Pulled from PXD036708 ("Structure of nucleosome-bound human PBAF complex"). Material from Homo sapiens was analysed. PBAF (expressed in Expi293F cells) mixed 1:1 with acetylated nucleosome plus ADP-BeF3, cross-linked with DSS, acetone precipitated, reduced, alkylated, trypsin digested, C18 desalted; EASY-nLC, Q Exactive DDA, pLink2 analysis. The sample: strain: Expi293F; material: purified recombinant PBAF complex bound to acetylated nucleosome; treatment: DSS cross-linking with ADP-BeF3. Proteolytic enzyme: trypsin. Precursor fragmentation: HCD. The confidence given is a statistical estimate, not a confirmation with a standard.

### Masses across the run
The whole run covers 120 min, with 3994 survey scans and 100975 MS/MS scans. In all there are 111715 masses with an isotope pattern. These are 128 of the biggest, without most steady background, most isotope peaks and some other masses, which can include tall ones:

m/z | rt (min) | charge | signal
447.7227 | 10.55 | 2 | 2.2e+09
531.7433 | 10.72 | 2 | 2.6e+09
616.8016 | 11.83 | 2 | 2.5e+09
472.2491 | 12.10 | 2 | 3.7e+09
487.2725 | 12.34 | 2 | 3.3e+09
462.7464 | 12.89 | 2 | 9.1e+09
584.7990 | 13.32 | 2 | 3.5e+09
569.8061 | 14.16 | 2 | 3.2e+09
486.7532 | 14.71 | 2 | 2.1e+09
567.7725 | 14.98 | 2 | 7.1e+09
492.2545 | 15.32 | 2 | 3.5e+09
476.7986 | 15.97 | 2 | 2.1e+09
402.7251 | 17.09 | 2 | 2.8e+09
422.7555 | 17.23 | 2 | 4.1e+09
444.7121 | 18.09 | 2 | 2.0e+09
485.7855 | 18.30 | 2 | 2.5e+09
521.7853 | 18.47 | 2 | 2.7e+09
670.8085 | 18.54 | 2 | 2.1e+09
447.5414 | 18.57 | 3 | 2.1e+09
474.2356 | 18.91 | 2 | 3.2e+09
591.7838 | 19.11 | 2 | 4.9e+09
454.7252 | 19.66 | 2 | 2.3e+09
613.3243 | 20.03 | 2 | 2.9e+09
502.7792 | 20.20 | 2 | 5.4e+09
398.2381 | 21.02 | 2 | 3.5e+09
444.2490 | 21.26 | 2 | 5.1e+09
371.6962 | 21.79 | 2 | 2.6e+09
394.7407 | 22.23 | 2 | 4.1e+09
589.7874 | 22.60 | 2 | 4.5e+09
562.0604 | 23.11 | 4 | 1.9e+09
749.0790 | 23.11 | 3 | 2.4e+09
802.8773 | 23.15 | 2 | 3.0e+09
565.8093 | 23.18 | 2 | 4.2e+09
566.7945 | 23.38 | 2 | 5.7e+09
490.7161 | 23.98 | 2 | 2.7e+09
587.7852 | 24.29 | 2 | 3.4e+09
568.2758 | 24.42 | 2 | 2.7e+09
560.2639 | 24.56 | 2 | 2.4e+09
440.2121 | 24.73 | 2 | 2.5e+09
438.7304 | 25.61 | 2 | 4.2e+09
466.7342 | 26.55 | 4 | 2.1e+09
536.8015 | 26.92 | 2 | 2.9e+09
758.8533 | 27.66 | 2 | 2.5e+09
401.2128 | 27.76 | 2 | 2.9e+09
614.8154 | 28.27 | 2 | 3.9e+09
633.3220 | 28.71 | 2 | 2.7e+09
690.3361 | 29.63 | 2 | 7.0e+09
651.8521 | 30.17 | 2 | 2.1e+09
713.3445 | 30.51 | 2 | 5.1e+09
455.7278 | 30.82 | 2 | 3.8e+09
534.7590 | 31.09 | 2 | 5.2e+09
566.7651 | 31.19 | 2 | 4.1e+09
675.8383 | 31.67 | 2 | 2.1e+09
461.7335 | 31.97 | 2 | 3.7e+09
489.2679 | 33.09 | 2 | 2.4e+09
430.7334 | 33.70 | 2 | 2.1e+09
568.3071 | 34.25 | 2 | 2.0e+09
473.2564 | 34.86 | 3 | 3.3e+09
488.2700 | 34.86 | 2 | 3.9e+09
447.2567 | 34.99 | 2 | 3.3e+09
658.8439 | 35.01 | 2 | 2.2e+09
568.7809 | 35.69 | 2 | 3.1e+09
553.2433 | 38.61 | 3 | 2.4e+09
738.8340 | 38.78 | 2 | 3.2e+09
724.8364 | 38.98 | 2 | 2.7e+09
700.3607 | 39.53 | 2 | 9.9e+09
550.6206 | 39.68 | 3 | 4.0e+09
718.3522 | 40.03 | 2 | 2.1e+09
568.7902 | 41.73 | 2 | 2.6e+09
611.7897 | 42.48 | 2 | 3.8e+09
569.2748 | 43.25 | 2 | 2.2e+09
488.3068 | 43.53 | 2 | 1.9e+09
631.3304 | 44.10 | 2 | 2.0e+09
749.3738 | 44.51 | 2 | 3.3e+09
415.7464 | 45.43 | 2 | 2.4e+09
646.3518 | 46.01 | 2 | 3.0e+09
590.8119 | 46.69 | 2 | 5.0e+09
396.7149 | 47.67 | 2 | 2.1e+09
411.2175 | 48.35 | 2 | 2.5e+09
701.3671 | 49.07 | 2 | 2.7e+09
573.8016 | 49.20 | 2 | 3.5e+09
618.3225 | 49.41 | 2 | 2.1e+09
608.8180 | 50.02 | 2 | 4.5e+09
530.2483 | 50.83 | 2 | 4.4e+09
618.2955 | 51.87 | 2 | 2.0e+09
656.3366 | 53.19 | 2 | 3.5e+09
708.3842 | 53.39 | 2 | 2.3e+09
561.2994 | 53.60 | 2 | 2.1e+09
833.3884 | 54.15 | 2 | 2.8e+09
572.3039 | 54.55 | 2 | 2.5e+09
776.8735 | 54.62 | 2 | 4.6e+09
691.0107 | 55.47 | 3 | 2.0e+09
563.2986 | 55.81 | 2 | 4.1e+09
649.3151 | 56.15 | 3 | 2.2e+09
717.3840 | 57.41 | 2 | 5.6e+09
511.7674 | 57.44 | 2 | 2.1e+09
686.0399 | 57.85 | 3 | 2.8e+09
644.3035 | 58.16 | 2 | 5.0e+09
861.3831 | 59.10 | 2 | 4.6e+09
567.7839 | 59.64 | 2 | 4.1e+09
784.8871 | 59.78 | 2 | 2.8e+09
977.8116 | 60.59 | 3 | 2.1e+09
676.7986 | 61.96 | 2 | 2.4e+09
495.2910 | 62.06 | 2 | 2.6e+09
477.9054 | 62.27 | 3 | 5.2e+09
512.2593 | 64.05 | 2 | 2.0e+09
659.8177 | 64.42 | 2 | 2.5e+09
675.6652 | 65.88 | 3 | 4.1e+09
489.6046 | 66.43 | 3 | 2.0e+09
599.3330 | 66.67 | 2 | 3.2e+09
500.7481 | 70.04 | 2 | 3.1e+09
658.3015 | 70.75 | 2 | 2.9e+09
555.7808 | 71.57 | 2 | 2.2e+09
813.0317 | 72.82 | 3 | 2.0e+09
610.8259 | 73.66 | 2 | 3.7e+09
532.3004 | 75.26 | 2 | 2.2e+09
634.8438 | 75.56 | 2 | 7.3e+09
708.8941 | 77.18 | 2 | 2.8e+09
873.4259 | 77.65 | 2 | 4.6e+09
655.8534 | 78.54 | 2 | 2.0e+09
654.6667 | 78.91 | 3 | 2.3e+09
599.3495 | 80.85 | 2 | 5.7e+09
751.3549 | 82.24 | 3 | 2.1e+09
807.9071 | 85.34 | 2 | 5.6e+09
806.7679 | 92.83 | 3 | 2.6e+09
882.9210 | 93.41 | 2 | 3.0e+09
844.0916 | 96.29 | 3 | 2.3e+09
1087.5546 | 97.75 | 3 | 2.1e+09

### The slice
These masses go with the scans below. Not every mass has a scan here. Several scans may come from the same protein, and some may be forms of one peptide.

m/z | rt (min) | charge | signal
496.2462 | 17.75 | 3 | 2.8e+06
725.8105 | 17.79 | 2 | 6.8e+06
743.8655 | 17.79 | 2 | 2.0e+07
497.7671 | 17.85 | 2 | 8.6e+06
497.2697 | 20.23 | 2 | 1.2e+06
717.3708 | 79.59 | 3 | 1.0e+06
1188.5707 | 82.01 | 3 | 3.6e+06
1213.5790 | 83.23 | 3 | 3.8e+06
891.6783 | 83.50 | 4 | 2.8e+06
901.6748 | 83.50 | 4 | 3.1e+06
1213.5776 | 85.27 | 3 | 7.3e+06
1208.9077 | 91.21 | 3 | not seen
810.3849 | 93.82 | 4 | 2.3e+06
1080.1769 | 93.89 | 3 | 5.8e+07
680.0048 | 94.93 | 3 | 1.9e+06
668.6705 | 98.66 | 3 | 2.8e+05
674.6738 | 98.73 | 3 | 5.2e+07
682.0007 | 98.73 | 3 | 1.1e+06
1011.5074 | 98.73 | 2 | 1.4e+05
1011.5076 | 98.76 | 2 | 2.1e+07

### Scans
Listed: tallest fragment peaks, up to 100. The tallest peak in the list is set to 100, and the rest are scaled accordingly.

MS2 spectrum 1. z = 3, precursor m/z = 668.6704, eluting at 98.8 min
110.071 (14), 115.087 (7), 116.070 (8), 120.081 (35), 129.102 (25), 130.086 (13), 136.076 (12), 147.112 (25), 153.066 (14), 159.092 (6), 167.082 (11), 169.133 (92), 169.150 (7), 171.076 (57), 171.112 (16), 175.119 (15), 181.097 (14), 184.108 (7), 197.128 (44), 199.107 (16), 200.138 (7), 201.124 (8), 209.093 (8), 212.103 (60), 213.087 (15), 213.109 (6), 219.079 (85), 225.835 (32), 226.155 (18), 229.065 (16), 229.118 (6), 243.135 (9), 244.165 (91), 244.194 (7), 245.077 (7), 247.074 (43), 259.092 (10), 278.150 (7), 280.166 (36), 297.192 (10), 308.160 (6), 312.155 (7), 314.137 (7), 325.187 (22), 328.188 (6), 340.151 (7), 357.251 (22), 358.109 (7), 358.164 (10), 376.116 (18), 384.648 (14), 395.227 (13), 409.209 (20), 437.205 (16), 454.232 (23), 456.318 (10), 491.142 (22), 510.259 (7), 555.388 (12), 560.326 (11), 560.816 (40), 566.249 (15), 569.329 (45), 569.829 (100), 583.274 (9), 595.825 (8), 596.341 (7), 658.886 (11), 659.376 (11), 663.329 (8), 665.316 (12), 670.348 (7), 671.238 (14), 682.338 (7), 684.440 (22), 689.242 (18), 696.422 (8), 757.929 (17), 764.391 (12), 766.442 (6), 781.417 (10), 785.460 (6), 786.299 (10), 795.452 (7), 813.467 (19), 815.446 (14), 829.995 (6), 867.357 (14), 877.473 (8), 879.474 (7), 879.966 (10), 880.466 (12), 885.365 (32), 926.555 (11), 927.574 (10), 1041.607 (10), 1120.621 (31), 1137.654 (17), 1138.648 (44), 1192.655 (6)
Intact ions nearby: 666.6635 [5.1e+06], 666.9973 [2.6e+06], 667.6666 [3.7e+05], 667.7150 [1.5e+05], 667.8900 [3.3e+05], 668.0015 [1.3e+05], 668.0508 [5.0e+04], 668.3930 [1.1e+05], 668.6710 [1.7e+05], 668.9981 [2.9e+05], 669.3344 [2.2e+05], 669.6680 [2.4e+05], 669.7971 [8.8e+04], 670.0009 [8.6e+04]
Peptide call: not identified

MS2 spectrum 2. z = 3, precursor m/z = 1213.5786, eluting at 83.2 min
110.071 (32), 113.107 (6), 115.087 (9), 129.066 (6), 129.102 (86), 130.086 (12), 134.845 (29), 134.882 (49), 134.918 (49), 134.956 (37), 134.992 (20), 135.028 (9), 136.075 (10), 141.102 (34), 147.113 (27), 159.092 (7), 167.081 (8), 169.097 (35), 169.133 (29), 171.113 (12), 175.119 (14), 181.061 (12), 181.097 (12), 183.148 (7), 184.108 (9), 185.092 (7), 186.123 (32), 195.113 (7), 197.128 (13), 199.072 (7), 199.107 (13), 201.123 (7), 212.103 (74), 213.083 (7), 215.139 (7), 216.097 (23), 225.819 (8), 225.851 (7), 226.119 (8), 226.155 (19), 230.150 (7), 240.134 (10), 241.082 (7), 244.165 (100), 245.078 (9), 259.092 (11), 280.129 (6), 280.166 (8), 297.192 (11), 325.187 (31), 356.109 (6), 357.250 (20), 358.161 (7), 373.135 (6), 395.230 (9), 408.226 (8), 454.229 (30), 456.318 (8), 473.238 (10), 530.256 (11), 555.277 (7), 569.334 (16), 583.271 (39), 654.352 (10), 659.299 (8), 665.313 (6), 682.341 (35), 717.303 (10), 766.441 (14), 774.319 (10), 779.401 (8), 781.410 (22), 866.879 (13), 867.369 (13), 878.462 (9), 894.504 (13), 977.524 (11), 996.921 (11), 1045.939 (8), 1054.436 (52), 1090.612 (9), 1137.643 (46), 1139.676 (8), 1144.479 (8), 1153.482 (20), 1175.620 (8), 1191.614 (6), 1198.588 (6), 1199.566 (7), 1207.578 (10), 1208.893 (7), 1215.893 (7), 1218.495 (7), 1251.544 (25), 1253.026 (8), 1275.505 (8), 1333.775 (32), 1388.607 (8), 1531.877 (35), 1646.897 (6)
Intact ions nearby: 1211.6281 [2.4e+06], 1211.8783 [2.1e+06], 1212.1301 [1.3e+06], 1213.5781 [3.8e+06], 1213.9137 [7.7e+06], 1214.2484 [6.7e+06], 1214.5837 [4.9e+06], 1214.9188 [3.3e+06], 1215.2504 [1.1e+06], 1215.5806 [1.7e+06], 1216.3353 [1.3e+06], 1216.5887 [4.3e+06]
Peptide call: SQK[+57.0215]EEDEQEDLTKDMEDPTPVPNIEEVVLPK
How sure: possible
Competing matches: SQKE[+57.0215]EDEQEDLTKDMEDPTPVPNIEEVVLPK [unlikely]; SQKEE[+57.0215]DEQEDLTKDMEDPTPVPNIEEVVLPK [unlikely]
The fragments leave the site open.
From: SWI/SNF complex subunit SMARCC1 (SMARCC1, Q92922), if the peptide is right
Annotation (best match): 244.165 y2 | 129.102 y1-H2O | 1054.436 b17++ | 1137.643 y10 | 583.271 int PNIEE | 682.341 int PNIEEV | 1531.877 y14 | 1333.775 y12 | 325.187 int PNI | 454.229 int PNIE | 147.113 y1 | 1251.544 b21++ | 216.097 b2 | 357.250 y3 | 1153.482 b19++ | 226.155 y2-H2O | 569.334 y10++ | 766.441 y14++ | 866.879 b14++ | 130.086 y1-NH3 | 530.256 b4 | 996.921 b16++ | 774.319 b6 | 1207.578 parent-H2O+++ | 395.230 int PTPV | 659.299 b5 | 1275.505 b10 | 456.318 y4 | 408.226 int PVPN | 1144.479 b19-H2O++ | 199.072 b2-NH3 | 358.161 int EDL | 1646.897 y15 | 373.135 int DEQ

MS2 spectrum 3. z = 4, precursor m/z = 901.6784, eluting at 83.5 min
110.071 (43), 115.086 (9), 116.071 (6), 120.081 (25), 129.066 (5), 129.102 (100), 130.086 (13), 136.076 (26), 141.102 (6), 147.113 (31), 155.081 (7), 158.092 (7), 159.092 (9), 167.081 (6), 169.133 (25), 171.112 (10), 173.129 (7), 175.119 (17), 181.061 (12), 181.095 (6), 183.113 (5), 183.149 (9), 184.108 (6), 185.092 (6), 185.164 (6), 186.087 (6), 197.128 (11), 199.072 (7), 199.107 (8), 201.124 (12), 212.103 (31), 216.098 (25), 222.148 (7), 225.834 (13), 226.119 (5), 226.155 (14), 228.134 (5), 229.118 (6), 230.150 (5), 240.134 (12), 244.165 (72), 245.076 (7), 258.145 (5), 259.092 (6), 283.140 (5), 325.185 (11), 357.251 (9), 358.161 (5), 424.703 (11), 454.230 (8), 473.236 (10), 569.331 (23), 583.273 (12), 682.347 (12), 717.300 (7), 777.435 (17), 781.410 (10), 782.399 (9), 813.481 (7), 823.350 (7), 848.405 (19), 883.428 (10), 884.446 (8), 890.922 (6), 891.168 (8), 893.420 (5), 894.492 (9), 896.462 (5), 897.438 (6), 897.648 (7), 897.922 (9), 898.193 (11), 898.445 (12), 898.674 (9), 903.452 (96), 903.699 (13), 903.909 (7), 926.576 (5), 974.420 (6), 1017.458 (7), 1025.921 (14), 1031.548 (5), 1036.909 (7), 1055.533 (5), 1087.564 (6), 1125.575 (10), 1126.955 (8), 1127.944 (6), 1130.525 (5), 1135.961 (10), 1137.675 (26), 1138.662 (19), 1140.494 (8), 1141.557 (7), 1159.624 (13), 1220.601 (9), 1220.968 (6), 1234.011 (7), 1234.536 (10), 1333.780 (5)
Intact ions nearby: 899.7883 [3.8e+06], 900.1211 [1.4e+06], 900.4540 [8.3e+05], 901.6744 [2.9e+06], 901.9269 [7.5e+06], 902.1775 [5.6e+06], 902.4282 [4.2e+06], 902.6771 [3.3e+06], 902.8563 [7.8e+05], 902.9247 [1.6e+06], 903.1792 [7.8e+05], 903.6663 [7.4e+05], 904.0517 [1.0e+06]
Peptide call: SQKEEDEQEDLTKDMEDPTPVPNIEEVVLPK with a sodium ion in place of a proton (+21.982 Da) (unlocalised)
How sure: possible
Competing matches: -
From: SWI/SNF complex subunit SMARCC1 (SMARCC1, Q92922), if the peptide is right
Annotation: 129.102 y1-H2O | 244.165 y2 | 147.113 y1 | 216.098 b2 | 569.331 y10++ | 226.155 y2-H2O | 130.086 y1-NH3 | 583.273 int PNIEE | 325.185 int PNI | 473.236 b4 | 1135.961 b19++ | 357.251 y3 | 454.230 int PNIE | 1126.955 b19-H2O++ | 1036.909 b17++ | 199.072 b2-NH3 | 717.300 b6 | 1234.011 b21++ | 813.481 y7 | 897.438 parent-NH3++++ | 974.420 b8 | 358.161 int EDL | 1333.780 y12

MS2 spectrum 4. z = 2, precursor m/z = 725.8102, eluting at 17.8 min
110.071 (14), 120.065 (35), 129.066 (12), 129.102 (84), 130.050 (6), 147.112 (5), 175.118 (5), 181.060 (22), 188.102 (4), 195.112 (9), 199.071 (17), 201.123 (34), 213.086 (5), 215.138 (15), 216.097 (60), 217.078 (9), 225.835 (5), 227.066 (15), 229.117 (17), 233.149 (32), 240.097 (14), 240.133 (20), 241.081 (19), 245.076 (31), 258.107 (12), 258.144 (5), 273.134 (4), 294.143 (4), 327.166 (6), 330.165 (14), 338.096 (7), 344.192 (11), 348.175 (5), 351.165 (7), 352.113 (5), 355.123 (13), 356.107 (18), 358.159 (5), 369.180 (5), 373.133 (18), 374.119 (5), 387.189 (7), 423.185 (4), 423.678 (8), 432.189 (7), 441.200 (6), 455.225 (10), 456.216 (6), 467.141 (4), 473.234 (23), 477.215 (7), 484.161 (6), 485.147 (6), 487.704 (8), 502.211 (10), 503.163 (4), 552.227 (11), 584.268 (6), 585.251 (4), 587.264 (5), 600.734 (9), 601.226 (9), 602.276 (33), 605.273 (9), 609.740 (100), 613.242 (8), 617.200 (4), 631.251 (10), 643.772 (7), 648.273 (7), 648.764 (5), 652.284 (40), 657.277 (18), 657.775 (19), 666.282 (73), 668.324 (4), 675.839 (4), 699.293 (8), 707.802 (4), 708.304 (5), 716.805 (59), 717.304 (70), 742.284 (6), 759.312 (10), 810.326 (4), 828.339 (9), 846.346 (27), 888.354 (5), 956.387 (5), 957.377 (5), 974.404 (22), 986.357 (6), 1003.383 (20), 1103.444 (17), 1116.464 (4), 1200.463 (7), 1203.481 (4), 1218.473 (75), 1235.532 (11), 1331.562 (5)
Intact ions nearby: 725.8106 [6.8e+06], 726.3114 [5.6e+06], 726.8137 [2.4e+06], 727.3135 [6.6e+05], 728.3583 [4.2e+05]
Peptide call: SQKEEDEQEDLT
How sure: confident
Competing matches: -
From: SWI/SNF complex subunit SMARCC1 (SMARCC1, Q92922)
Annotation: 609.740 b10++ | 1218.473 b10 | 666.282 b11++ | 717.304 b6 | 216.097 b2 | 716.805 parent-H2O++ | 120.065 y1 | 201.123 int DL-CO | 602.276 b5 | 233.149 y2 | 245.076 int ED | 846.346 b7 | 473.234 b4 | 974.404 b8 | 240.133 int KE-H2O | 657.775 b11-NH3++ | 657.277 b11-H2O++ | 373.133 int DEQ | 356.107 int EED-H2O | 199.071 b2-NH3 | 229.117 int DL | 1103.444 b9 | 227.066 int ED-H2O | 215.138 y2-H2O | 330.165 y3-H2O | 240.097 int EQ-H2O | 355.123 int DEQ-H2O | 258.107 int EQ | 1235.532 y10 | 344.192 b3 | 552.227 b9++ | 455.225 b4-H2O | 502.211 int KEED | 605.273 y5 | 600.734 b10-H2O++ | 828.339 b7-H2O | 601.226 b10-NH3++ | 423.678 b7++ | 699.293 b6-H2O | 487.704 b8++ | 1200.463 b10-H2O | 387.189 int KEE | 477.215 y4 | 584.268 b5-H2O | 327.166 b3-NH3 | 358.159 int EDL | 587.264 y5-H2O | 374.119 int EED | 348.175 y3 | 956.387 b8-H2O | 258.144 int KE | 957.377 b8-NH3 | 1331.562 b11 | 585.251 b5-NH3 | 503.163 int EEDE | 188.102 a2

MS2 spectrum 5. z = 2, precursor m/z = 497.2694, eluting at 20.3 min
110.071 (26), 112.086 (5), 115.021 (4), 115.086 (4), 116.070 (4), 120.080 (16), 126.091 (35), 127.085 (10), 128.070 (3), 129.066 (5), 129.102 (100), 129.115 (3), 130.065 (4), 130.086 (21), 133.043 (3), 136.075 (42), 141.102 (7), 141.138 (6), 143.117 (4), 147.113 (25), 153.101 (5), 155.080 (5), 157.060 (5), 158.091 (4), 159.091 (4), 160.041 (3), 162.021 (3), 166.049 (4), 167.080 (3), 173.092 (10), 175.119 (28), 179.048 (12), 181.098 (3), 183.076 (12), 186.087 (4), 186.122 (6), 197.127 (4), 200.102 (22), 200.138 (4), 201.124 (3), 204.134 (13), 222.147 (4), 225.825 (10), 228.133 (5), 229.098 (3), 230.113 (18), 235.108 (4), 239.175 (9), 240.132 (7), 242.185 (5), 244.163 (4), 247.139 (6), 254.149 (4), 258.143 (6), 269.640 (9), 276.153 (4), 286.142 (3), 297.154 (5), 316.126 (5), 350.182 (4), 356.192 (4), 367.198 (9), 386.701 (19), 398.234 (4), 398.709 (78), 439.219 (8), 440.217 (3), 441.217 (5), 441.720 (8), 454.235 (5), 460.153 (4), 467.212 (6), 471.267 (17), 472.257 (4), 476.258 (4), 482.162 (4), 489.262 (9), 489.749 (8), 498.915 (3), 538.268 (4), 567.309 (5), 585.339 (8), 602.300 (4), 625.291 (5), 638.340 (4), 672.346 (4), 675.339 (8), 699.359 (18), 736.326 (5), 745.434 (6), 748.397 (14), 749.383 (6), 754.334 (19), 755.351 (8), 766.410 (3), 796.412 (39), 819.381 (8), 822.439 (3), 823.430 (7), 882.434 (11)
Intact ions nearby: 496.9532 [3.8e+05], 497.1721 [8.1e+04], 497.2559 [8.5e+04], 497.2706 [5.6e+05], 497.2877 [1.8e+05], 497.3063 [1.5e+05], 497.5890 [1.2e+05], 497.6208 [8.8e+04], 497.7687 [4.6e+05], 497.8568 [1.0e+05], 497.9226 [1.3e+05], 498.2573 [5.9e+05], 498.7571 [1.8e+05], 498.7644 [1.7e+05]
Peptide call: K[+42.0106]GQASLYGK
How sure: probable
Competing matches: -
From: SWI/SNF complex subunit SMARCC1 (SMARCC1, Q92922)
Annotation: 129.102 y1-H2O | 136.075 immonium Y | 126.091 immonium K(ac)-NH3 | 147.113 y1 | 130.086 y1-NH3 | 386.701 b7-H2O++ | 748.397 y7-H2O | 204.134 y2 | 367.198 y3 | 823.430 y8 | 749.383 y7-NH3 | 186.122 y2-H2O | 228.133 b2 | 567.309 y5 | 200.138 a2 | 638.340 y6 | 356.192 b3 | 143.117 a1 | 766.410 y7

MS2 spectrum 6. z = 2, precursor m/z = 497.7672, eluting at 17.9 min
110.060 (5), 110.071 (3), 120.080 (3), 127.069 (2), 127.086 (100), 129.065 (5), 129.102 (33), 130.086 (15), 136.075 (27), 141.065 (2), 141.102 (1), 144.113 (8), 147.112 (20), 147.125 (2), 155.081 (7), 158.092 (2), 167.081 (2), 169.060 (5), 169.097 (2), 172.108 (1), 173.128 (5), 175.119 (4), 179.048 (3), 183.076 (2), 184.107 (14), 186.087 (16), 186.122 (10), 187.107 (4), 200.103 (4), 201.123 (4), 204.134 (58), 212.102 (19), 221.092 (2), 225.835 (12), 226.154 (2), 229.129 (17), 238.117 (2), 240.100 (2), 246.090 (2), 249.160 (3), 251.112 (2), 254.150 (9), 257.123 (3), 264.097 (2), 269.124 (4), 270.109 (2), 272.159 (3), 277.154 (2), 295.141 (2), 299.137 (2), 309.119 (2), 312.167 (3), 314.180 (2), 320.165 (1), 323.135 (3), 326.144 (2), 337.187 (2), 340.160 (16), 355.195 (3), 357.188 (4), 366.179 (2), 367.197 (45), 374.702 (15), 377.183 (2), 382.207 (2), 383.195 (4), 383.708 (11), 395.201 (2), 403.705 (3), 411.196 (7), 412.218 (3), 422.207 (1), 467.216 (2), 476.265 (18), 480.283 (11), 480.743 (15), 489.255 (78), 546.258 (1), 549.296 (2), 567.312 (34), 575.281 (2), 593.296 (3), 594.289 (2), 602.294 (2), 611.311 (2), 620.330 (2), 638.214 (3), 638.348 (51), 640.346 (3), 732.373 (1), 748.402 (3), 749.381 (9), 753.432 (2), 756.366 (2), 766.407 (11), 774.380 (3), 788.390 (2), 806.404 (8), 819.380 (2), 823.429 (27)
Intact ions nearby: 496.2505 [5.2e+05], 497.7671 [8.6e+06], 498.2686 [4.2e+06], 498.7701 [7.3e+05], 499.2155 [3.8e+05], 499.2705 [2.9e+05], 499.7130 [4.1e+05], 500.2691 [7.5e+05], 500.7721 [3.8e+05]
Relative to scan 5, this peptide measures about 1.00 Da heavier. The peaks in common include scan 5's y1, y2, y3, y5, y6, y7 and y8. Shifted by that mass: scan 5's b2 to 229.129, b3 to 357.188.
Peptide call: [+43.0058]-KGQASLYGK
How sure: possible
Competing matches: K[+43.0058]GQASLYGK [possible]
The fragments leave the site open.
From: SWI/SNF complex subunit SMARCC1 (SMARCC1, Q92922)
Annotation (best match): 489.255 parent-NH3++ | 204.134 y2 | 638.348 y6 | 367.197 y3 | 567.312 y5 | 129.102 y1-H2O | 823.429 y8 | 136.075 immonium Y | 147.112 y1 | 212.102 b2-NH3 | 229.129 b2 | 186.087 int GQ | 340.160 b3-NH3 | 130.086 y1-NH3 | 374.702 y7-H2O++ | 383.708 y7++ | 480.283 y4 | 766.407 y7 | 186.122 y2-H2O | 254.150 int ASL-H2O | 749.381 y7-NH3 | 144.113 a1 | 806.404 y8-NH3 | 411.196 b4-NH3 | 173.128 int SL-CO | 201.123 int SL | 357.188 b3 | 187.107 y2-NH3 | 200.103 int QA | 412.218 y8++ | 774.380 b7-NH3 | 249.160 int LY-CO | 257.123 int GQA | 403.705 y8-NH3++ | 748.402 y7-H2O | 272.159 int ASL | 611.311 b6-NH3 | 158.092 int GQ-CO | 221.092 int YG | 277.154 int LY | 172.108 b1

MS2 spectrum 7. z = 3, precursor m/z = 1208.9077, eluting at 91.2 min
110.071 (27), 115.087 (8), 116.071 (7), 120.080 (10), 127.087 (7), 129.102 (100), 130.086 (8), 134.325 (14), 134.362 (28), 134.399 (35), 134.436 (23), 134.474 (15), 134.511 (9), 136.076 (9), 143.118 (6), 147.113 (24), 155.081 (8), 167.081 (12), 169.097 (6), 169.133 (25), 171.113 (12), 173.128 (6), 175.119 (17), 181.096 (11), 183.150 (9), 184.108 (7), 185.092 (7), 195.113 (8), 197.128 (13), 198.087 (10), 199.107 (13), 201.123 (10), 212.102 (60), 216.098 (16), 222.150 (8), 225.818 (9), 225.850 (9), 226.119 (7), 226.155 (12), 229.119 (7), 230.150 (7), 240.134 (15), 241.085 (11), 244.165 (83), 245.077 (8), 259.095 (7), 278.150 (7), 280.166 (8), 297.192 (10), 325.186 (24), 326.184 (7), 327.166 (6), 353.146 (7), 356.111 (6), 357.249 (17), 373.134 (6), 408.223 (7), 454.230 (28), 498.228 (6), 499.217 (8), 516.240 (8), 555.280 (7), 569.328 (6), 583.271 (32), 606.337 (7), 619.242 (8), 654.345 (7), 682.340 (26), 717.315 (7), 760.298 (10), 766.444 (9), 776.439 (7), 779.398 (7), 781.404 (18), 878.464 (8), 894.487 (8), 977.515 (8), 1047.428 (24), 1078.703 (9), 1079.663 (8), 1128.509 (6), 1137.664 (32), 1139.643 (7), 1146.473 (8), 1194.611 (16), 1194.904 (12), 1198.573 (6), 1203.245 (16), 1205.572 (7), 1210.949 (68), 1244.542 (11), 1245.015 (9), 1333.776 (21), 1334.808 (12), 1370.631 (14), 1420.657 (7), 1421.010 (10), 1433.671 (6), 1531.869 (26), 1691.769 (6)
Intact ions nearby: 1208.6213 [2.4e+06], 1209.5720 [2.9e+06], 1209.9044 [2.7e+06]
Peptide call: SQK[+43.0058]EEDEQEDLTKDMEDPTPVPNIEEVVLPK
How sure: unlikely
Competing matches: -
From: SWI/SNF complex subunit SMARCC1 (SMARCC1, Q92922), if the peptide is right
Annotation: 129.102 y1-H2O | 244.165 y2 | 1137.664 y10 | 583.271 int PNIEE | 454.230 int PNIE | 682.340 int PNIEEV | 1531.869 y14 | 147.113 y1 | 1047.428 b17++ | 325.186 int PNI | 1333.776 y12 | 357.249 y3 | 216.098 b2 | 1203.245 parent-NH3+++ | 226.155 y2-H2O | 1244.542 b21++ | 198.087 b2-H2O | 766.444 y14++ | 130.086 y1-NH3 | 516.240 b4 | 499.217 b4-NH3 | 408.223 int PVPN | 373.134 int DEQ | 569.328 y10++ | 498.228 b4-H2O

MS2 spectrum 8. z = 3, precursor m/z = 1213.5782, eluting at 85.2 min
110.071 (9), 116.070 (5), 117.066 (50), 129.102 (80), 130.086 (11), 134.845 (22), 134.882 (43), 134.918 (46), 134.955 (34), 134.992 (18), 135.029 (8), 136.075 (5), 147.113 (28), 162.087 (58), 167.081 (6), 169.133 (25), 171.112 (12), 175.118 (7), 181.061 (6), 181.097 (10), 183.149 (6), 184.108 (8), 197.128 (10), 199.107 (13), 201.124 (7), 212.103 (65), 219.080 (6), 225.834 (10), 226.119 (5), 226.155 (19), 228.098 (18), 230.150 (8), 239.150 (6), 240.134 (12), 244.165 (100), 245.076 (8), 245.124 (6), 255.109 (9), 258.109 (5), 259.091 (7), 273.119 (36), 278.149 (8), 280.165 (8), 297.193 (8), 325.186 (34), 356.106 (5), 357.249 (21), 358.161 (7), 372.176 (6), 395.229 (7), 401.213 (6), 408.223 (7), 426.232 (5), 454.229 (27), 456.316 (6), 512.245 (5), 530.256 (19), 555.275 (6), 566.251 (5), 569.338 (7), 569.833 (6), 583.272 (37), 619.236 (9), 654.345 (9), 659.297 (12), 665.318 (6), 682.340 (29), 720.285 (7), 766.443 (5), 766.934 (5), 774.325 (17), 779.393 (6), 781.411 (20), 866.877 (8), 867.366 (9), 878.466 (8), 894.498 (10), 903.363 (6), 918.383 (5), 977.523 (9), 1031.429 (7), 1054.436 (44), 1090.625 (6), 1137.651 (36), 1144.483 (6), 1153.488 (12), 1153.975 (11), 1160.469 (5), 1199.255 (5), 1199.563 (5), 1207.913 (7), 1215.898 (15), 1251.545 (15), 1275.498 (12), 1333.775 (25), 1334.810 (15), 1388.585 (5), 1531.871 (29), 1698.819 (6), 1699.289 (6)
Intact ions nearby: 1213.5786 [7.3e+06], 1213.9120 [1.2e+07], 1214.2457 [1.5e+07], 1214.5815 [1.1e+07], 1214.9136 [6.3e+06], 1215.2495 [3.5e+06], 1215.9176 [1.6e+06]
Peptide call: [+57.0215]-SQKEEDEQEDLTKDMEDPTPVPNIEEVVLPK
How sure: likely
Competing matches: -
From: SWI/SNF complex subunit SMARCC1 (SMARCC1, Q92922), if the peptide is right
Annotation: 244.165 y2 | 129.102 y1-H2O | 117.066 a1 | 1054.436 b17++ | 583.272 int PNIEE | 1137.651 y10 | 273.119 b2 | 325.186 int PNI | 682.340 int PNIEEV | 1531.871 y14 | 147.113 y1 | 454.229 int PNIE | 1333.775 y12 | 357.249 y3 | 530.256 b4 | 226.155 y2-H2O | 774.325 b6 | 1251.545 b21++ | 659.297 b5 | 1275.498 b10 | 1153.488 b19++ | 130.086 y1-NH3 | 255.109 b2-H2O | 866.877 b14++ | 1207.913 parent-NH3+++ | 395.229 int PTPV | 408.223 int PVPN | 358.161 int EDL | 1031.429 b8 | 1144.483 b19-H2O++ | 245.124 a2 | 401.213 b3 | 456.316 y4 | 903.363 b7 | 372.176 int IEE | 1160.469 b9 | 1388.585 b11 | 512.245 b4-H2O | 766.443 y14++

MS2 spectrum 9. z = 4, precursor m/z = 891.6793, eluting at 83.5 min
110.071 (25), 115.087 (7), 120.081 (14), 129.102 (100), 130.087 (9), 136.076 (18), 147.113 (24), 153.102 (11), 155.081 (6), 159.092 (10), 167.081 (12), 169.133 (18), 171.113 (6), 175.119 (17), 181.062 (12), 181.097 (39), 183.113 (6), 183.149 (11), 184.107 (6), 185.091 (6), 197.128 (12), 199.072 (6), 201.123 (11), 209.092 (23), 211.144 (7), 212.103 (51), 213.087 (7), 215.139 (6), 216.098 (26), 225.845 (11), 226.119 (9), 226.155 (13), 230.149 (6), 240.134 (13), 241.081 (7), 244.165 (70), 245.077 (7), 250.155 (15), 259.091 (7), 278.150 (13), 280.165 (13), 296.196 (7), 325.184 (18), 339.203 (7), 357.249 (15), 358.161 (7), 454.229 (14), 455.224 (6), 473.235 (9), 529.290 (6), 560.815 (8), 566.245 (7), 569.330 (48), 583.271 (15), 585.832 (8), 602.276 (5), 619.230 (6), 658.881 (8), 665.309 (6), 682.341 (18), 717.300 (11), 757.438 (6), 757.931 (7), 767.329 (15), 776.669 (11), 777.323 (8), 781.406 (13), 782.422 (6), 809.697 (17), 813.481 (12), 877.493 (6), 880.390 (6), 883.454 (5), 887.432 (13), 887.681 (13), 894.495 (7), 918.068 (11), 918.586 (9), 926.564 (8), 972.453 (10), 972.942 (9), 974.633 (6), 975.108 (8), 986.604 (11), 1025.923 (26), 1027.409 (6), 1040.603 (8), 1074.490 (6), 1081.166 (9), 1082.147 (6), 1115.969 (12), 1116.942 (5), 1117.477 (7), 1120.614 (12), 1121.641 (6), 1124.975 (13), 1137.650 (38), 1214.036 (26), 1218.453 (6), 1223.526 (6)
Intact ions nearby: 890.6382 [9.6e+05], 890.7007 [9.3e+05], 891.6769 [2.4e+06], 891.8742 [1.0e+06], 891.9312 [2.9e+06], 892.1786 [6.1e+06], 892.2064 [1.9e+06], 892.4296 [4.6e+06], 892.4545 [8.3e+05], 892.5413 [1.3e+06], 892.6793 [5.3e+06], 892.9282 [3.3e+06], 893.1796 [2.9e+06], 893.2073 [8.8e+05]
Compared with scan 4, the neutral mass is about 2113.08 Da heavier. The peaks in common include that scan's b2, b4, b5, b6 and b10.
Peptide call: SQKEEDEQEDLTKDMEDPT[-18.0106]PVPNIEEVVLPK
How sure: likely
Competing matches: -
From: SWI/SNF complex subunit SMARCC1 (SMARCC1, Q92922), if the peptide is right
Annotation: 129.102 y1-H2O | 244.165 y2 | 569.330 y10++ | 1137.650 y10 | 216.098 b2 | 1025.923 b17++ | 1214.036 b21++ | 147.113 y1 | 682.341 int PNIEEV | 809.697 b21+++ | 583.271 int PNIEE | 357.249 y3 | 454.229 int PNIE | 887.681 parent-NH3++++ isotope | 278.150 int PT[-18.0106]P | 280.165 int T[-18.0106]PV | 887.432 parent-NH3++++ | 226.155 y2-H2O | 1115.969 b19++ | 813.481 y7 | 1120.614 y10-NH3 | 717.300 b6 | 776.669 b20+++ | 473.235 b4 | 130.087 y1-NH3 | 1040.603 y9 | 658.881 y12-NH3++ | 560.815 y10-NH3++ | 926.564 y8 | 358.161 int EDL | 199.072 b2-NH3 | 455.224 b4-H2O | 1218.453 b10 | 757.438 y14++ | 602.276 b5

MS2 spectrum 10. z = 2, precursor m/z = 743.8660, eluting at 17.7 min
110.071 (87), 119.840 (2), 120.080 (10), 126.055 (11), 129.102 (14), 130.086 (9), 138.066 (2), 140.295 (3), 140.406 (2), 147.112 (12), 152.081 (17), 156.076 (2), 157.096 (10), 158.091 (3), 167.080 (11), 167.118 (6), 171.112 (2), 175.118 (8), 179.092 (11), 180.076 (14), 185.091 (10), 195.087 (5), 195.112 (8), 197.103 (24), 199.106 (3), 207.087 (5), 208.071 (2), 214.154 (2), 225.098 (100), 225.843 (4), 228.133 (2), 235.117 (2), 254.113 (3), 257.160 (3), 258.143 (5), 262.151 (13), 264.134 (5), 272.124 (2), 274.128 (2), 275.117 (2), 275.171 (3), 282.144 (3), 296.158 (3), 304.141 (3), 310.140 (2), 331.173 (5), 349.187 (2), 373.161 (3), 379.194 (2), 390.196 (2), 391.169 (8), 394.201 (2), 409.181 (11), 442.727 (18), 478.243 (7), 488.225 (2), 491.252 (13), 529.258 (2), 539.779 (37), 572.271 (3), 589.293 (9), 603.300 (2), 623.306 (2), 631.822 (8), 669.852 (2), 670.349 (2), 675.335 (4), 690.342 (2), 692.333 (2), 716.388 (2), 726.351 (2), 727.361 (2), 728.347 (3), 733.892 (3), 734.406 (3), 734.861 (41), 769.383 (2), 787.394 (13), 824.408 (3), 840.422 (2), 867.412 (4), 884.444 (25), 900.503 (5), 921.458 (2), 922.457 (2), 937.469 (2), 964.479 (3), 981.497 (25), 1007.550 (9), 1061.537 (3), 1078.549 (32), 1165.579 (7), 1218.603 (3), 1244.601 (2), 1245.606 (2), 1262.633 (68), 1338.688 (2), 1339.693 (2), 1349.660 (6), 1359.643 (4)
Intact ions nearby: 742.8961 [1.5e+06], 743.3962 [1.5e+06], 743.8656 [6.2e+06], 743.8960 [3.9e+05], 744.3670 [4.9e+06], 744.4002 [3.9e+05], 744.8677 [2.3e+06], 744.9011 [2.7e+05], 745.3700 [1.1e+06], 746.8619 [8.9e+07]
Peptide call: HSPSPPPPTPTESR
How sure: confident
Competing matches: -
From: SWI/SNF complex subunit SMARCC1 (SMARCC1, Q92922)
Annotation: 225.098 b2 | 110.071 immonium H | 1262.633 y12 | 734.861 parent-H2O++ | 539.779 y10++ | 1078.549 y10 | 981.497 y9 | 884.444 y8 | 197.103 a2 | 442.727 y8++ | 262.151 y2 | 491.252 y9++ | 787.394 y7 | 167.080 int SP-H2O | 409.181 b4 | 185.091 int SP | 157.096 int SP-CO | 589.293 y5 | 175.118 y1 | 195.112 int PP | 631.822 y12++ | 391.169 b4-H2O | 1165.579 y11 | 1349.660 y13 | 167.118 int PP-CO | 264.134 int PSP-H2O | 207.087 b2-H2O | 675.335 y13++ | 867.412 y8-NH3 | 296.158 int PPT | 199.106 int PT | 282.144 int PSP | 964.479 y9-NH3 | 572.271 y5-NH3 | 254.113 int SPS-H2O | 158.091 y1-NH3 | 304.141 b3-H2O | 623.306 y12-NH3++ | 690.342 y6 | 272.124 int SPS | 171.112 int PT-CO | 1245.606 y12-NH3 | 769.383 y7-H2O | 488.225 b5-H2O | 394.201 y7++ | 379.194 int PSPP | 390.196 b8-H2O++

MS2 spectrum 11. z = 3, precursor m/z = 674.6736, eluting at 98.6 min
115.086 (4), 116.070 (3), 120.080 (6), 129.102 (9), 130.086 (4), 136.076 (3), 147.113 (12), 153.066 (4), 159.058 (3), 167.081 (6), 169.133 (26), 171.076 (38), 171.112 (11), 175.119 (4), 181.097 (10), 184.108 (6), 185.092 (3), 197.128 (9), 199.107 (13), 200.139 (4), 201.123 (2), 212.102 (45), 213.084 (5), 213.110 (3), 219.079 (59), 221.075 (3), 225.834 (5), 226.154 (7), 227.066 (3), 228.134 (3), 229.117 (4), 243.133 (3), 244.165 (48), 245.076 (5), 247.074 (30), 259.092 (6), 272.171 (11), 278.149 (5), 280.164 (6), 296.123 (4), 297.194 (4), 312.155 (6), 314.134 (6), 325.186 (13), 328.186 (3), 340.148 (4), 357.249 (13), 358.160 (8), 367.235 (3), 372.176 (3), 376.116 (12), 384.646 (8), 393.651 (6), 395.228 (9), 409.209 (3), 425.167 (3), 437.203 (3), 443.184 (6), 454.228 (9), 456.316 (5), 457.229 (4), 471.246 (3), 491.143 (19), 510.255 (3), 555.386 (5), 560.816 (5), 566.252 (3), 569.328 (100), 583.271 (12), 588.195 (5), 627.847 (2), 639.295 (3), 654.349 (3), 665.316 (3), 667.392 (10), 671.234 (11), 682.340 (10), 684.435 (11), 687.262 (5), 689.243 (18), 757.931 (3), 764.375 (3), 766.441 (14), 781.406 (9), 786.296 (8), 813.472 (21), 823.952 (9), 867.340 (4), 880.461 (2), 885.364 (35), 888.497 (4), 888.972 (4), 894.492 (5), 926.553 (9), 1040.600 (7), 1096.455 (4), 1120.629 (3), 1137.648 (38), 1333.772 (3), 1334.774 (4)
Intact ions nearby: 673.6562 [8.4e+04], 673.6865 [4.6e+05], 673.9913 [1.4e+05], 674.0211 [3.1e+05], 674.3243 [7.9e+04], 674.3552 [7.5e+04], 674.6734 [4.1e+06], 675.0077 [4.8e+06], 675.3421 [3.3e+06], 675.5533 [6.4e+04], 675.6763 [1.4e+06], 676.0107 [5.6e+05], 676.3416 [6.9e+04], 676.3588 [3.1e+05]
Peptide call: DMEDPTPVPNIEEVVLPK
How sure: confident
Competing matches: -
From: SWI/SNF complex subunit SMARCC1 (SMARCC1, Q92922)
Annotation: 569.328 y10++ | 219.079 a2 | 244.165 y2 | 212.102 int PN | 1137.648 y10 | 885.364 b8 | 247.074 b2 | 169.133 int PV-CO | 813.472 y7 | 491.143 b4 | 689.243 b6 | 766.441 y14++ | 357.249 y3 | 199.107 int PT | 325.186 int PNI | 583.271 int PNIEE | 147.113 y1 | 376.116 b3 | 671.234 b6-H2O | 171.112 int PT-CO | 682.340 int PNIEEV | 667.392 y12++ | 181.097 int PT-H2O | 395.228 int PTPV | 129.102 y1-H2O | 926.553 y8 | 823.952 y15++ | 197.128 int PV | 454.228 int PNIE | 786.296 b7 | 358.160 int EEV | 1040.600 y9 | 226.154 y2-H2O | 314.134 int DPT | 259.092 int EE | 184.108 int PN-CO | 555.386 y5 | 456.316 y4 | 560.816 y10-NH3++ | 588.195 b5 | 245.076 int ED | 200.139 int NI-CO | 1334.774 y12 isotope | 229.117 int EV | 1096.455 b10 | 296.123 int DPT-H2O | 130.086 y1-NH3 | 457.229 int EEVV | 340.148 int EEV-H2O | 1333.772 y12 | 243.133 int IE | 328.186 int EVV | 471.246 int IEEV | 372.176 int IEE | 1120.629 y10-NH3 | 228.134 int NI | 227.066 int ED-H2O | 757.931 y14-NH3++ | 201.123 int EV-CO

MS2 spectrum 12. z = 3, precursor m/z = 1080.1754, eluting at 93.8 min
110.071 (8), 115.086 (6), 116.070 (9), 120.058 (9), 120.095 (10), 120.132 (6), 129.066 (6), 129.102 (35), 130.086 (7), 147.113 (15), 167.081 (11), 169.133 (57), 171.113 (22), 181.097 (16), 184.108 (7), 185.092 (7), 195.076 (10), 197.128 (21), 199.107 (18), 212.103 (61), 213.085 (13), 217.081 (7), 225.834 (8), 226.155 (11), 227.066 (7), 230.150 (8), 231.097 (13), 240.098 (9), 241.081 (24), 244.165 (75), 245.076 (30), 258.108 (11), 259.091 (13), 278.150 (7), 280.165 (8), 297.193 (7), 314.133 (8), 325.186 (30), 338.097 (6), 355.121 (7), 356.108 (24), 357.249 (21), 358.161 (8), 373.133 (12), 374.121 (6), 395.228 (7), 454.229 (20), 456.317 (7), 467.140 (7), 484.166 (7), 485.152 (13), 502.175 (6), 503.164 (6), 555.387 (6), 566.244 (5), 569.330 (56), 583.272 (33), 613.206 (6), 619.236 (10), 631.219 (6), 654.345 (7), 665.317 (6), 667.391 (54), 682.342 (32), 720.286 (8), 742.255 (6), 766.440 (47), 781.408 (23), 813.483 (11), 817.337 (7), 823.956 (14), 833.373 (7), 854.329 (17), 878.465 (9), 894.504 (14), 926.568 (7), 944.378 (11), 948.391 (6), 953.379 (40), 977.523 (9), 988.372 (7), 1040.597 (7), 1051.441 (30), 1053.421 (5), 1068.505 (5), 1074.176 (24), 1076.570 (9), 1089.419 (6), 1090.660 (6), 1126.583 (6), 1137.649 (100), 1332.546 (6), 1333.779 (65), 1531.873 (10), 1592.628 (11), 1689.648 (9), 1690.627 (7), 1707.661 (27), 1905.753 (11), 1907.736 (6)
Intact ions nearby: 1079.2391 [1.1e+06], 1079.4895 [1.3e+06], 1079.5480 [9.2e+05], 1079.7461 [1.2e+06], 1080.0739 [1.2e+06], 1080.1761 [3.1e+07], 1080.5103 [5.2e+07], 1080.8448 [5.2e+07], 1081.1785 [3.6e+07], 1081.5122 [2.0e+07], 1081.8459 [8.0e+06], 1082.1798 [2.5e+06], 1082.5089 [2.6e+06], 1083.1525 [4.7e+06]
Compared with scan 11, the neutral mass is about 1216.51 Da heavier. Shared peaks include that scan's y5, y9, y10, y10++, y12, y12++, y14++ and y15++. Shifted by that mass: that scan's b3 to 1592.628 (b13 here), b4 to 1707.661 (b14 here), b6 to 1905.753 (b16 here).
Peptide call: EEDEQEDLTKDMEDPTPVPNIEEVVLPK
How sure: confident
Competing matches: -
From: SWI/SNF complex subunit SMARCC1 (SMARCC1, Q92922)
Annotation: 1137.649 y10 | 244.165 y2 | 1333.779 y12 | 212.103 int PN | 169.133 int PV-CO | 569.330 y10++ | 667.391 y12++ | 766.440 y14++ | 953.379 b16++ | 129.102 y1-H2O | 583.272 int PNIEE | 682.342 int PNIEEV | 245.076 int ED | 1051.441 b18++ | 325.186 int PNI | 1707.661 b14 | 241.081 b2-H2O | 1074.176 parent-H2O+++ | 356.108 b3-H2O | 171.113 int PT-CO | 357.249 y3 | 197.128 int PV | 454.229 int PNIE | 199.107 int PT | 854.329 b14++ | 181.097 int PT-H2O | 147.113 y1 | 823.956 y15++ | 213.085 int DP | 259.091 b2 | 231.097 a2 | 485.152 b4-H2O | 373.133 int DEQ | 1905.753 b16 | 944.378 b16-H2O++ | 226.155 y2-H2O | 1592.628 b13 | 258.108 int EQ | 1531.873 y14 | 240.098 int EQ-H2O | 1689.648 b14-H2O | 358.161 int EDL | 230.150 int TK | 314.133 int DPT | 456.317 y4 | 1690.627 b14-NH3 | 988.372 b8 | 217.081 int ED-CO | 395.228 int PTPV | 227.066 int ED-H2O | 185.092 int DP-CO | 184.108 int PN-CO | 1040.597 y9 | 130.086 y1-NH3 | 502.175 int EDEQ | 503.164 b4 | 374.121 b3 | 1089.419 b9 | 742.255 b6-H2O | 555.387 y5 | 631.219 b5 | 613.206 b5-H2O | 1332.546 b11

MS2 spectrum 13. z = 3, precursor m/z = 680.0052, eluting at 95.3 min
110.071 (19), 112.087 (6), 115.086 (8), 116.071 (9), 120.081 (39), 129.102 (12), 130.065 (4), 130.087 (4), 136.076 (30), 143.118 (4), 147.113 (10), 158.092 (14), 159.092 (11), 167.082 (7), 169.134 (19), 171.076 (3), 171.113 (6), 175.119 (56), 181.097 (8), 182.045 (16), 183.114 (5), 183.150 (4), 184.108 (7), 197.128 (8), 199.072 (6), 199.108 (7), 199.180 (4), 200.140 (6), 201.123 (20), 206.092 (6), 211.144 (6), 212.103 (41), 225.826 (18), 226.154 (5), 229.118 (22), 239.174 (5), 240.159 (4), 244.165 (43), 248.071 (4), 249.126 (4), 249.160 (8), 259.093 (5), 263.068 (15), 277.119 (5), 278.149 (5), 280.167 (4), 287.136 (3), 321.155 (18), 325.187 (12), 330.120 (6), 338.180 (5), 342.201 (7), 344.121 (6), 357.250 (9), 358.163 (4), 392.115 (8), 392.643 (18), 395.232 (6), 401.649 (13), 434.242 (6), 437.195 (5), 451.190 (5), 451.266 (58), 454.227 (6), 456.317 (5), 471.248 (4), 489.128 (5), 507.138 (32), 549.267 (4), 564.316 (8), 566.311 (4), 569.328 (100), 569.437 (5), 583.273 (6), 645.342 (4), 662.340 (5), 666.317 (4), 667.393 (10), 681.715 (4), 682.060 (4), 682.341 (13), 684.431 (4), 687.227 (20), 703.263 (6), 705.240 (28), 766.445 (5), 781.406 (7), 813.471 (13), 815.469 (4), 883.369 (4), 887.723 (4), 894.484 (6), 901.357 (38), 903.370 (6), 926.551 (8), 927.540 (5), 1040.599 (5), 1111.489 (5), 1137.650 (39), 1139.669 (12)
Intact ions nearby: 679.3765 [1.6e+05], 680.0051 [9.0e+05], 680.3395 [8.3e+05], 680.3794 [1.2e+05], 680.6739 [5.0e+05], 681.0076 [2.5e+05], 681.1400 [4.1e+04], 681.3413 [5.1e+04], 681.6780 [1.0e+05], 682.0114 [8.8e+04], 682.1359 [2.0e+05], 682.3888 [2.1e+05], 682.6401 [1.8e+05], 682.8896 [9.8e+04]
Against scan 11, the neutral mass is about 15.99 Da heavier. Recurring here: scan 11's y4, y7, y8, y9, y10, y10++, y12++ and y14++. Moved by the same mass: that scan's b2 to 263.068, b3 to 392.115, b4 to 507.138, b6 to 705.240, b8 to 901.357.
Peptide call: DM[+15.9949]EDPTPVPNIEEVVLPK
How sure: confident
Competing matches: -
From: SWI/SNF complex subunit SMARCC1 (SMARCC1, Q92922)
Annotation: 569.328 y10++ | 244.165 y2 | 1137.650 y10 | 901.357 b8 | 507.138 b4 | 705.240 b6 | 687.227 b6-H2O | 263.068 b2 | 813.471 y7 | 682.341 int PNIEEV | 129.102 y1-H2O | 325.187 int PNI | 147.113 y1 | 667.393 y12++ | 357.250 y3 | 392.115 b3 | 926.551 y8 | 583.273 int PNIEE | 395.232 int PTPV | 199.072 b2-CH4SO | 454.227 int PNIE | 489.128 b4-H2O | 1040.599 y9 | 456.317 y4 | 226.154 y2-H2O | 766.445 y14++ | 471.248 int IEEV | 358.163 int EEV | 684.431 y6 | 130.087 y1-NH3

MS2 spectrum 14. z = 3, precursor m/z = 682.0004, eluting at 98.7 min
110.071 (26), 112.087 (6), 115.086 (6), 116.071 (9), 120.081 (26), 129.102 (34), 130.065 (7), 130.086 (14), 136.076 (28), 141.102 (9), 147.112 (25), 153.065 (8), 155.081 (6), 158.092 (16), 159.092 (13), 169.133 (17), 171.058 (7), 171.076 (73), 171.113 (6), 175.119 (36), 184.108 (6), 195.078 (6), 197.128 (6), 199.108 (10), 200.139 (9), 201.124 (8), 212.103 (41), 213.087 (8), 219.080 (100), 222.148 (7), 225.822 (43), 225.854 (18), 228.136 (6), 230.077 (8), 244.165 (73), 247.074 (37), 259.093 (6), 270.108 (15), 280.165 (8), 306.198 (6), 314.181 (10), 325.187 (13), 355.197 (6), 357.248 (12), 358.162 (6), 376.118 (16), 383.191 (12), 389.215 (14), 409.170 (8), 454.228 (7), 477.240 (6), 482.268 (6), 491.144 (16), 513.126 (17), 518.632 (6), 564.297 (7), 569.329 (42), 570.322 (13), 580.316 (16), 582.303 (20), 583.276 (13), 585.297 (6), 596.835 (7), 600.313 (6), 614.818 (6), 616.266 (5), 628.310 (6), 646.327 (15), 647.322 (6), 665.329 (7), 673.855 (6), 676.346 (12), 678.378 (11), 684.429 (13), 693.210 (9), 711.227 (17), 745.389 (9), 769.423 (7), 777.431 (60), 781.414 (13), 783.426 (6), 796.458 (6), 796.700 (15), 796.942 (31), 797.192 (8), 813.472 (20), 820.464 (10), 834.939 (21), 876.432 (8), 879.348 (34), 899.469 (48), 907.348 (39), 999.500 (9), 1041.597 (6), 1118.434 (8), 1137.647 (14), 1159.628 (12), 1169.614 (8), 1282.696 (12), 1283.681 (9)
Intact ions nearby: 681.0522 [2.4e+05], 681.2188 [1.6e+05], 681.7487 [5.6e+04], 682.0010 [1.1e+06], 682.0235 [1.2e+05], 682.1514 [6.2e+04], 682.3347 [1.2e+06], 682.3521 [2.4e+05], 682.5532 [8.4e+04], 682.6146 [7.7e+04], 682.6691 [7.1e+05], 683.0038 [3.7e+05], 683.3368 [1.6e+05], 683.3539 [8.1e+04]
Relative to scan 11, this peptide measures about 21.98 Da heavier. Shared peaks include scan 11's b2, b3, y1, y2, y3, y7, y10 and y10++. Moved by the same mass, divided by the ion's charge: scan 11's b4 to 513.126, b6 to 711.227, b8 to 907.348, b10 to 1118.434, y15++ to 834.939.
Peptide call: DMEDPTPVPNIEEVVLPK with a sodium ion in place of a proton (+21.982 Da) (unlocalised)
How sure: probable
Competing matches: -
From: SWI/SNF complex subunit SMARCC1 (SMARCC1, Q92922)
Annotation: 219.080 a2 | 244.165 y2 | 899.469 y16++ | 569.329 y10++ | 907.348 b8 | 247.074 b2 | 879.348 a8 | 129.102 y1-H2O | 147.112 y1 | 834.939 y15++ | 813.472 y7 | 513.126 b4 | 711.227 b6 | 376.118 b3 | 130.086 y1-NH3 | 1137.647 y10 | 325.187 int PNI | 684.429 y6 | 357.248 y3 | 693.210 b6-H2O | 1118.434 b10 | 454.228 int PNIE | 358.162 int EEV

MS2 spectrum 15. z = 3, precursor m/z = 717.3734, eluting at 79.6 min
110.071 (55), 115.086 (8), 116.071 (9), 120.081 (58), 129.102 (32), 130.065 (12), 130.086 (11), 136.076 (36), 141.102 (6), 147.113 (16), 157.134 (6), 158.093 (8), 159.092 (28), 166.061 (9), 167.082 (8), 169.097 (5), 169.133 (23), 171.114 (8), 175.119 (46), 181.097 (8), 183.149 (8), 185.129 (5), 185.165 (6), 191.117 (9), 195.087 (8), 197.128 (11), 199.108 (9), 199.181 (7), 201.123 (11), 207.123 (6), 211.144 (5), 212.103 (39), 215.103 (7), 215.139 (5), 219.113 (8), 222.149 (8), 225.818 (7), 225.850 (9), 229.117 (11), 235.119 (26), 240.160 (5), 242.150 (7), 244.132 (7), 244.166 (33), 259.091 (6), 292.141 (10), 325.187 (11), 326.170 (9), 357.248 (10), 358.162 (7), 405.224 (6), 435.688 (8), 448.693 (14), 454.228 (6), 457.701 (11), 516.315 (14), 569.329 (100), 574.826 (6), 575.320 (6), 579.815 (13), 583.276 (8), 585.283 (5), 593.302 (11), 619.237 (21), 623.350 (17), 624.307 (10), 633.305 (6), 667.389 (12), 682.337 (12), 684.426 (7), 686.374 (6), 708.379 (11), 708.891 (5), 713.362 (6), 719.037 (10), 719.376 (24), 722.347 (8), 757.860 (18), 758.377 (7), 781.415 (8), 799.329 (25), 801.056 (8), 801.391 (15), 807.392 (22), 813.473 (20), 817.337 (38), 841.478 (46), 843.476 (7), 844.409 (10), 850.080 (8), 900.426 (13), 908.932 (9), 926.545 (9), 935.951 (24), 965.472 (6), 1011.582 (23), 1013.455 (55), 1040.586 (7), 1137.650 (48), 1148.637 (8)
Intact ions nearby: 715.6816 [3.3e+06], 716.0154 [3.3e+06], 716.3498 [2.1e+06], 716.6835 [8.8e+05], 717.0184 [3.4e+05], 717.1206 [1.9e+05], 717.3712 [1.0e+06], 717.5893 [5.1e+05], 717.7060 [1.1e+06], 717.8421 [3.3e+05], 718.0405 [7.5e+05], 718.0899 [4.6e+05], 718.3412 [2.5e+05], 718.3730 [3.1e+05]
Relative to scan 11, this peptide measures about 128.10 Da heavier. Shared peaks include scan 11's y2, y3, y7, y8, y9, y10, y10++ and y12++. Shifted by that mass: that scan's b4 to 619.237 (b5 here), b6 to 817.337 (b7 here), b8 to 1013.455 (b9 here).
Peptide call: KDMEDPTPVPNIEEVVLPK
How sure: confident
Competing matches: -
From: SWI/SNF complex subunit SMARCC1 (SMARCC1, Q92922)
Annotation: 569.329 y10++ | 1013.455 b9 | 1137.650 y10 | 817.337 b7 | 244.166 y2 | 129.102 y1-H2O | 799.329 b7-H2O | 619.237 b5 | 813.473 y7 | 147.113 y1 | 448.693 b8-H2O++ | 682.337 int PNIEEV | 667.389 y12++ | 457.701 b8++ | 130.086 y1-NH3 | 325.187 int PNI | 357.248 y3 | 926.545 y8 | 358.162 int EEV | 1040.586 y9 | 684.426 y6 | 244.132 b2 | 454.228 int PNIE

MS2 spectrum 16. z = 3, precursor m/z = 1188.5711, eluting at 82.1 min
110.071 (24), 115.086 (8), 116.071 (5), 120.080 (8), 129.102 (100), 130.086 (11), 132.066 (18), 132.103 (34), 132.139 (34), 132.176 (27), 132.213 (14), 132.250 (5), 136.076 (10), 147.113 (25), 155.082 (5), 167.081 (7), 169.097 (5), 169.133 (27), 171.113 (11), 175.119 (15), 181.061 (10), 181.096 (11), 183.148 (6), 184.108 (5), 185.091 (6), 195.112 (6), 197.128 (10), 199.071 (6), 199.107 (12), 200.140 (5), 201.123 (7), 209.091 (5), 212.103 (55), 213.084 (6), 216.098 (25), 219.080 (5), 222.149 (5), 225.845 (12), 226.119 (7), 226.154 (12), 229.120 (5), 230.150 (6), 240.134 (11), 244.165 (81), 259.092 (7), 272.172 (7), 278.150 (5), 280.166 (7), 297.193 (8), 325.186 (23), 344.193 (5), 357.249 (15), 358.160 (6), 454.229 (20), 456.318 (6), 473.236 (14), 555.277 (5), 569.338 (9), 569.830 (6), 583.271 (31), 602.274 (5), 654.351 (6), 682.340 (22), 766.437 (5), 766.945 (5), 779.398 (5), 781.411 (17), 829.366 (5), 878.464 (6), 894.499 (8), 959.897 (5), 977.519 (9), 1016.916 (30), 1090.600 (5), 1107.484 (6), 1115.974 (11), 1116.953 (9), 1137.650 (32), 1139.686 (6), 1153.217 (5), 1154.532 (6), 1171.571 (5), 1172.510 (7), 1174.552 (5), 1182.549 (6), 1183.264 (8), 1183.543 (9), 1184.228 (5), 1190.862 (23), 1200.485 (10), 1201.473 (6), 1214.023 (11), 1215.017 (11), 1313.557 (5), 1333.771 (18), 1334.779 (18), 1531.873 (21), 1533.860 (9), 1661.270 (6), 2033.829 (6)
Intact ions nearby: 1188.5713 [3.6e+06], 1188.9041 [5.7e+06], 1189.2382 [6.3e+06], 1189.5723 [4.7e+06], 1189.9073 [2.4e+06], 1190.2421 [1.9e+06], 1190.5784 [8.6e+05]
Peptide call: SQKEED[-18.0106]EQEDLTKDMEDPTPVPNIEEVVLPK
How sure: unlikely
Competing matches: SQKEEDEQED[-18.0106]LTKDMEDPTPVPNIEEVVLPK [unlikely]; SQKEEDE[-18.0106]QEDLTKDMEDPTPVPNIEEVVLPK [unlikely]; SQKEEDEQE[-18.0106]DLTKDMEDPTPVPNIEEVVLPK [unlikely]
The fragments leave the site open.
From: SWI/SNF complex subunit SMARCC1 (SMARCC1, Q92922), if the peptide is right
Annotation (best match): 129.102 y1-H2O | 244.165 y2 | 1137.650 y10 | 583.271 int PNIEE | 1016.916 b17++ | 216.098 b2 | 147.113 y1 | 325.186 int PNI | 682.340 int PNIEEV | 1531.873 y14 | 454.229 int PNIE | 1334.779 y12 isotope | 1333.771 y12 | 357.249 y3 | 473.236 b4 | 226.154 y2-H2O | 1115.974 b19++ | 1214.023 b21++ | 130.086 y1-NH3 | 358.160 int EDL | 456.318 y4 | 199.071 b2-NH3 | 766.945 y14++ isotope | 602.274 b5 | 766.437 y14++ | 1313.557 b11 | 344.193 b3 | 829.366 b14++

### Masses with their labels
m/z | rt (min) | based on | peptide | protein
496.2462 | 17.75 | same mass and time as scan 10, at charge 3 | HSPSPPPPTPTESR | SMARCC1
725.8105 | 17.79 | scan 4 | SQKEEDEQEDLT | SMARCC1
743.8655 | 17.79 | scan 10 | HSPSPPPPTPTESR | SMARCC1
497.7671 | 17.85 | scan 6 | [+43.0058]-KGQASLYGK (site uncertain) | SMARCC1
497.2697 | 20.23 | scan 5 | K[+42.0106]GQASLYGK | SMARCC1
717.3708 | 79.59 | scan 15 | KDMEDPTPVPNIEEVVLPK | SMARCC1
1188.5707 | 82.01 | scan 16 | SQKEED[-18.0106]EQEDLTKDMEDPTPVPNIEEVVLPK (only a guess) | SMARCC1, if the peptide is right
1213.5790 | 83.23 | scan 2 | SQK[+57.0215]EEDEQEDLTKDMEDPTPVPNIEEVVLPK (uncertain) | SMARCC1, if the peptide is right
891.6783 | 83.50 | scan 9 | SQKEEDEQEDLTKDMEDPT[-18.0106]PVPNIEEVVLPK (uncertain) | SMARCC1, if the peptide is right
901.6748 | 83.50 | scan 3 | SQKEEDEQEDLTKDMEDPTPVPNIEEVVLPK plus a sodium ion in place of a proton (+21.982 Da), site not determined (only a guess) | SMARCC1, if the peptide is right
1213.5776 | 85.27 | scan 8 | [+57.0215]-SQKEEDEQEDLTKDMEDPTPVPNIEEVVLPK (uncertain) | SMARCC1, if the peptide is right
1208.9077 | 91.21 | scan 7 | SQK[+43.0058]EEDEQEDLTKDMEDPTPVPNIEEVVLPK (only a guess) | SMARCC1, if the peptide is right
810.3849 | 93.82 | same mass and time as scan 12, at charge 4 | EEDEQEDLTKDMEDPTPVPNIEEVVLPK | SMARCC1
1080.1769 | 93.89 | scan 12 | EEDEQEDLTKDMEDPTPVPNIEEVVLPK | SMARCC1
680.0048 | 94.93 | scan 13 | DM[+15.9949]EDPTPVPNIEEVVLPK | SMARCC1
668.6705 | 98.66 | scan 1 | unknown | -
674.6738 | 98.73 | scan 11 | DMEDPTPVPNIEEVVLPK | SMARCC1
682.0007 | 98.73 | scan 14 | DMEDPTPVPNIEEVVLPK and a sodium ion in place of a proton (+21.982 Da), position not fixed by the fragments | SMARCC1
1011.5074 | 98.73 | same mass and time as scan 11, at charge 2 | DMEDPTPVPNIEEVVLPK | SMARCC1
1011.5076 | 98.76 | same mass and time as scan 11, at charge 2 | DMEDPTPVPNIEEVVLPK | SMARCC1

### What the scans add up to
- Scans 4, 5, 6, 10, 11, 12, 13, 14 and 15: 6 peptides of SWI/SNF complex subunit SMARCC1 (SMARCC1, Q92922). These scans cover residues 327-340, 346-354 and 357-387 of its 1105 residues. Scans 2, 3, 7, 8, 9 and 16 may belong here too.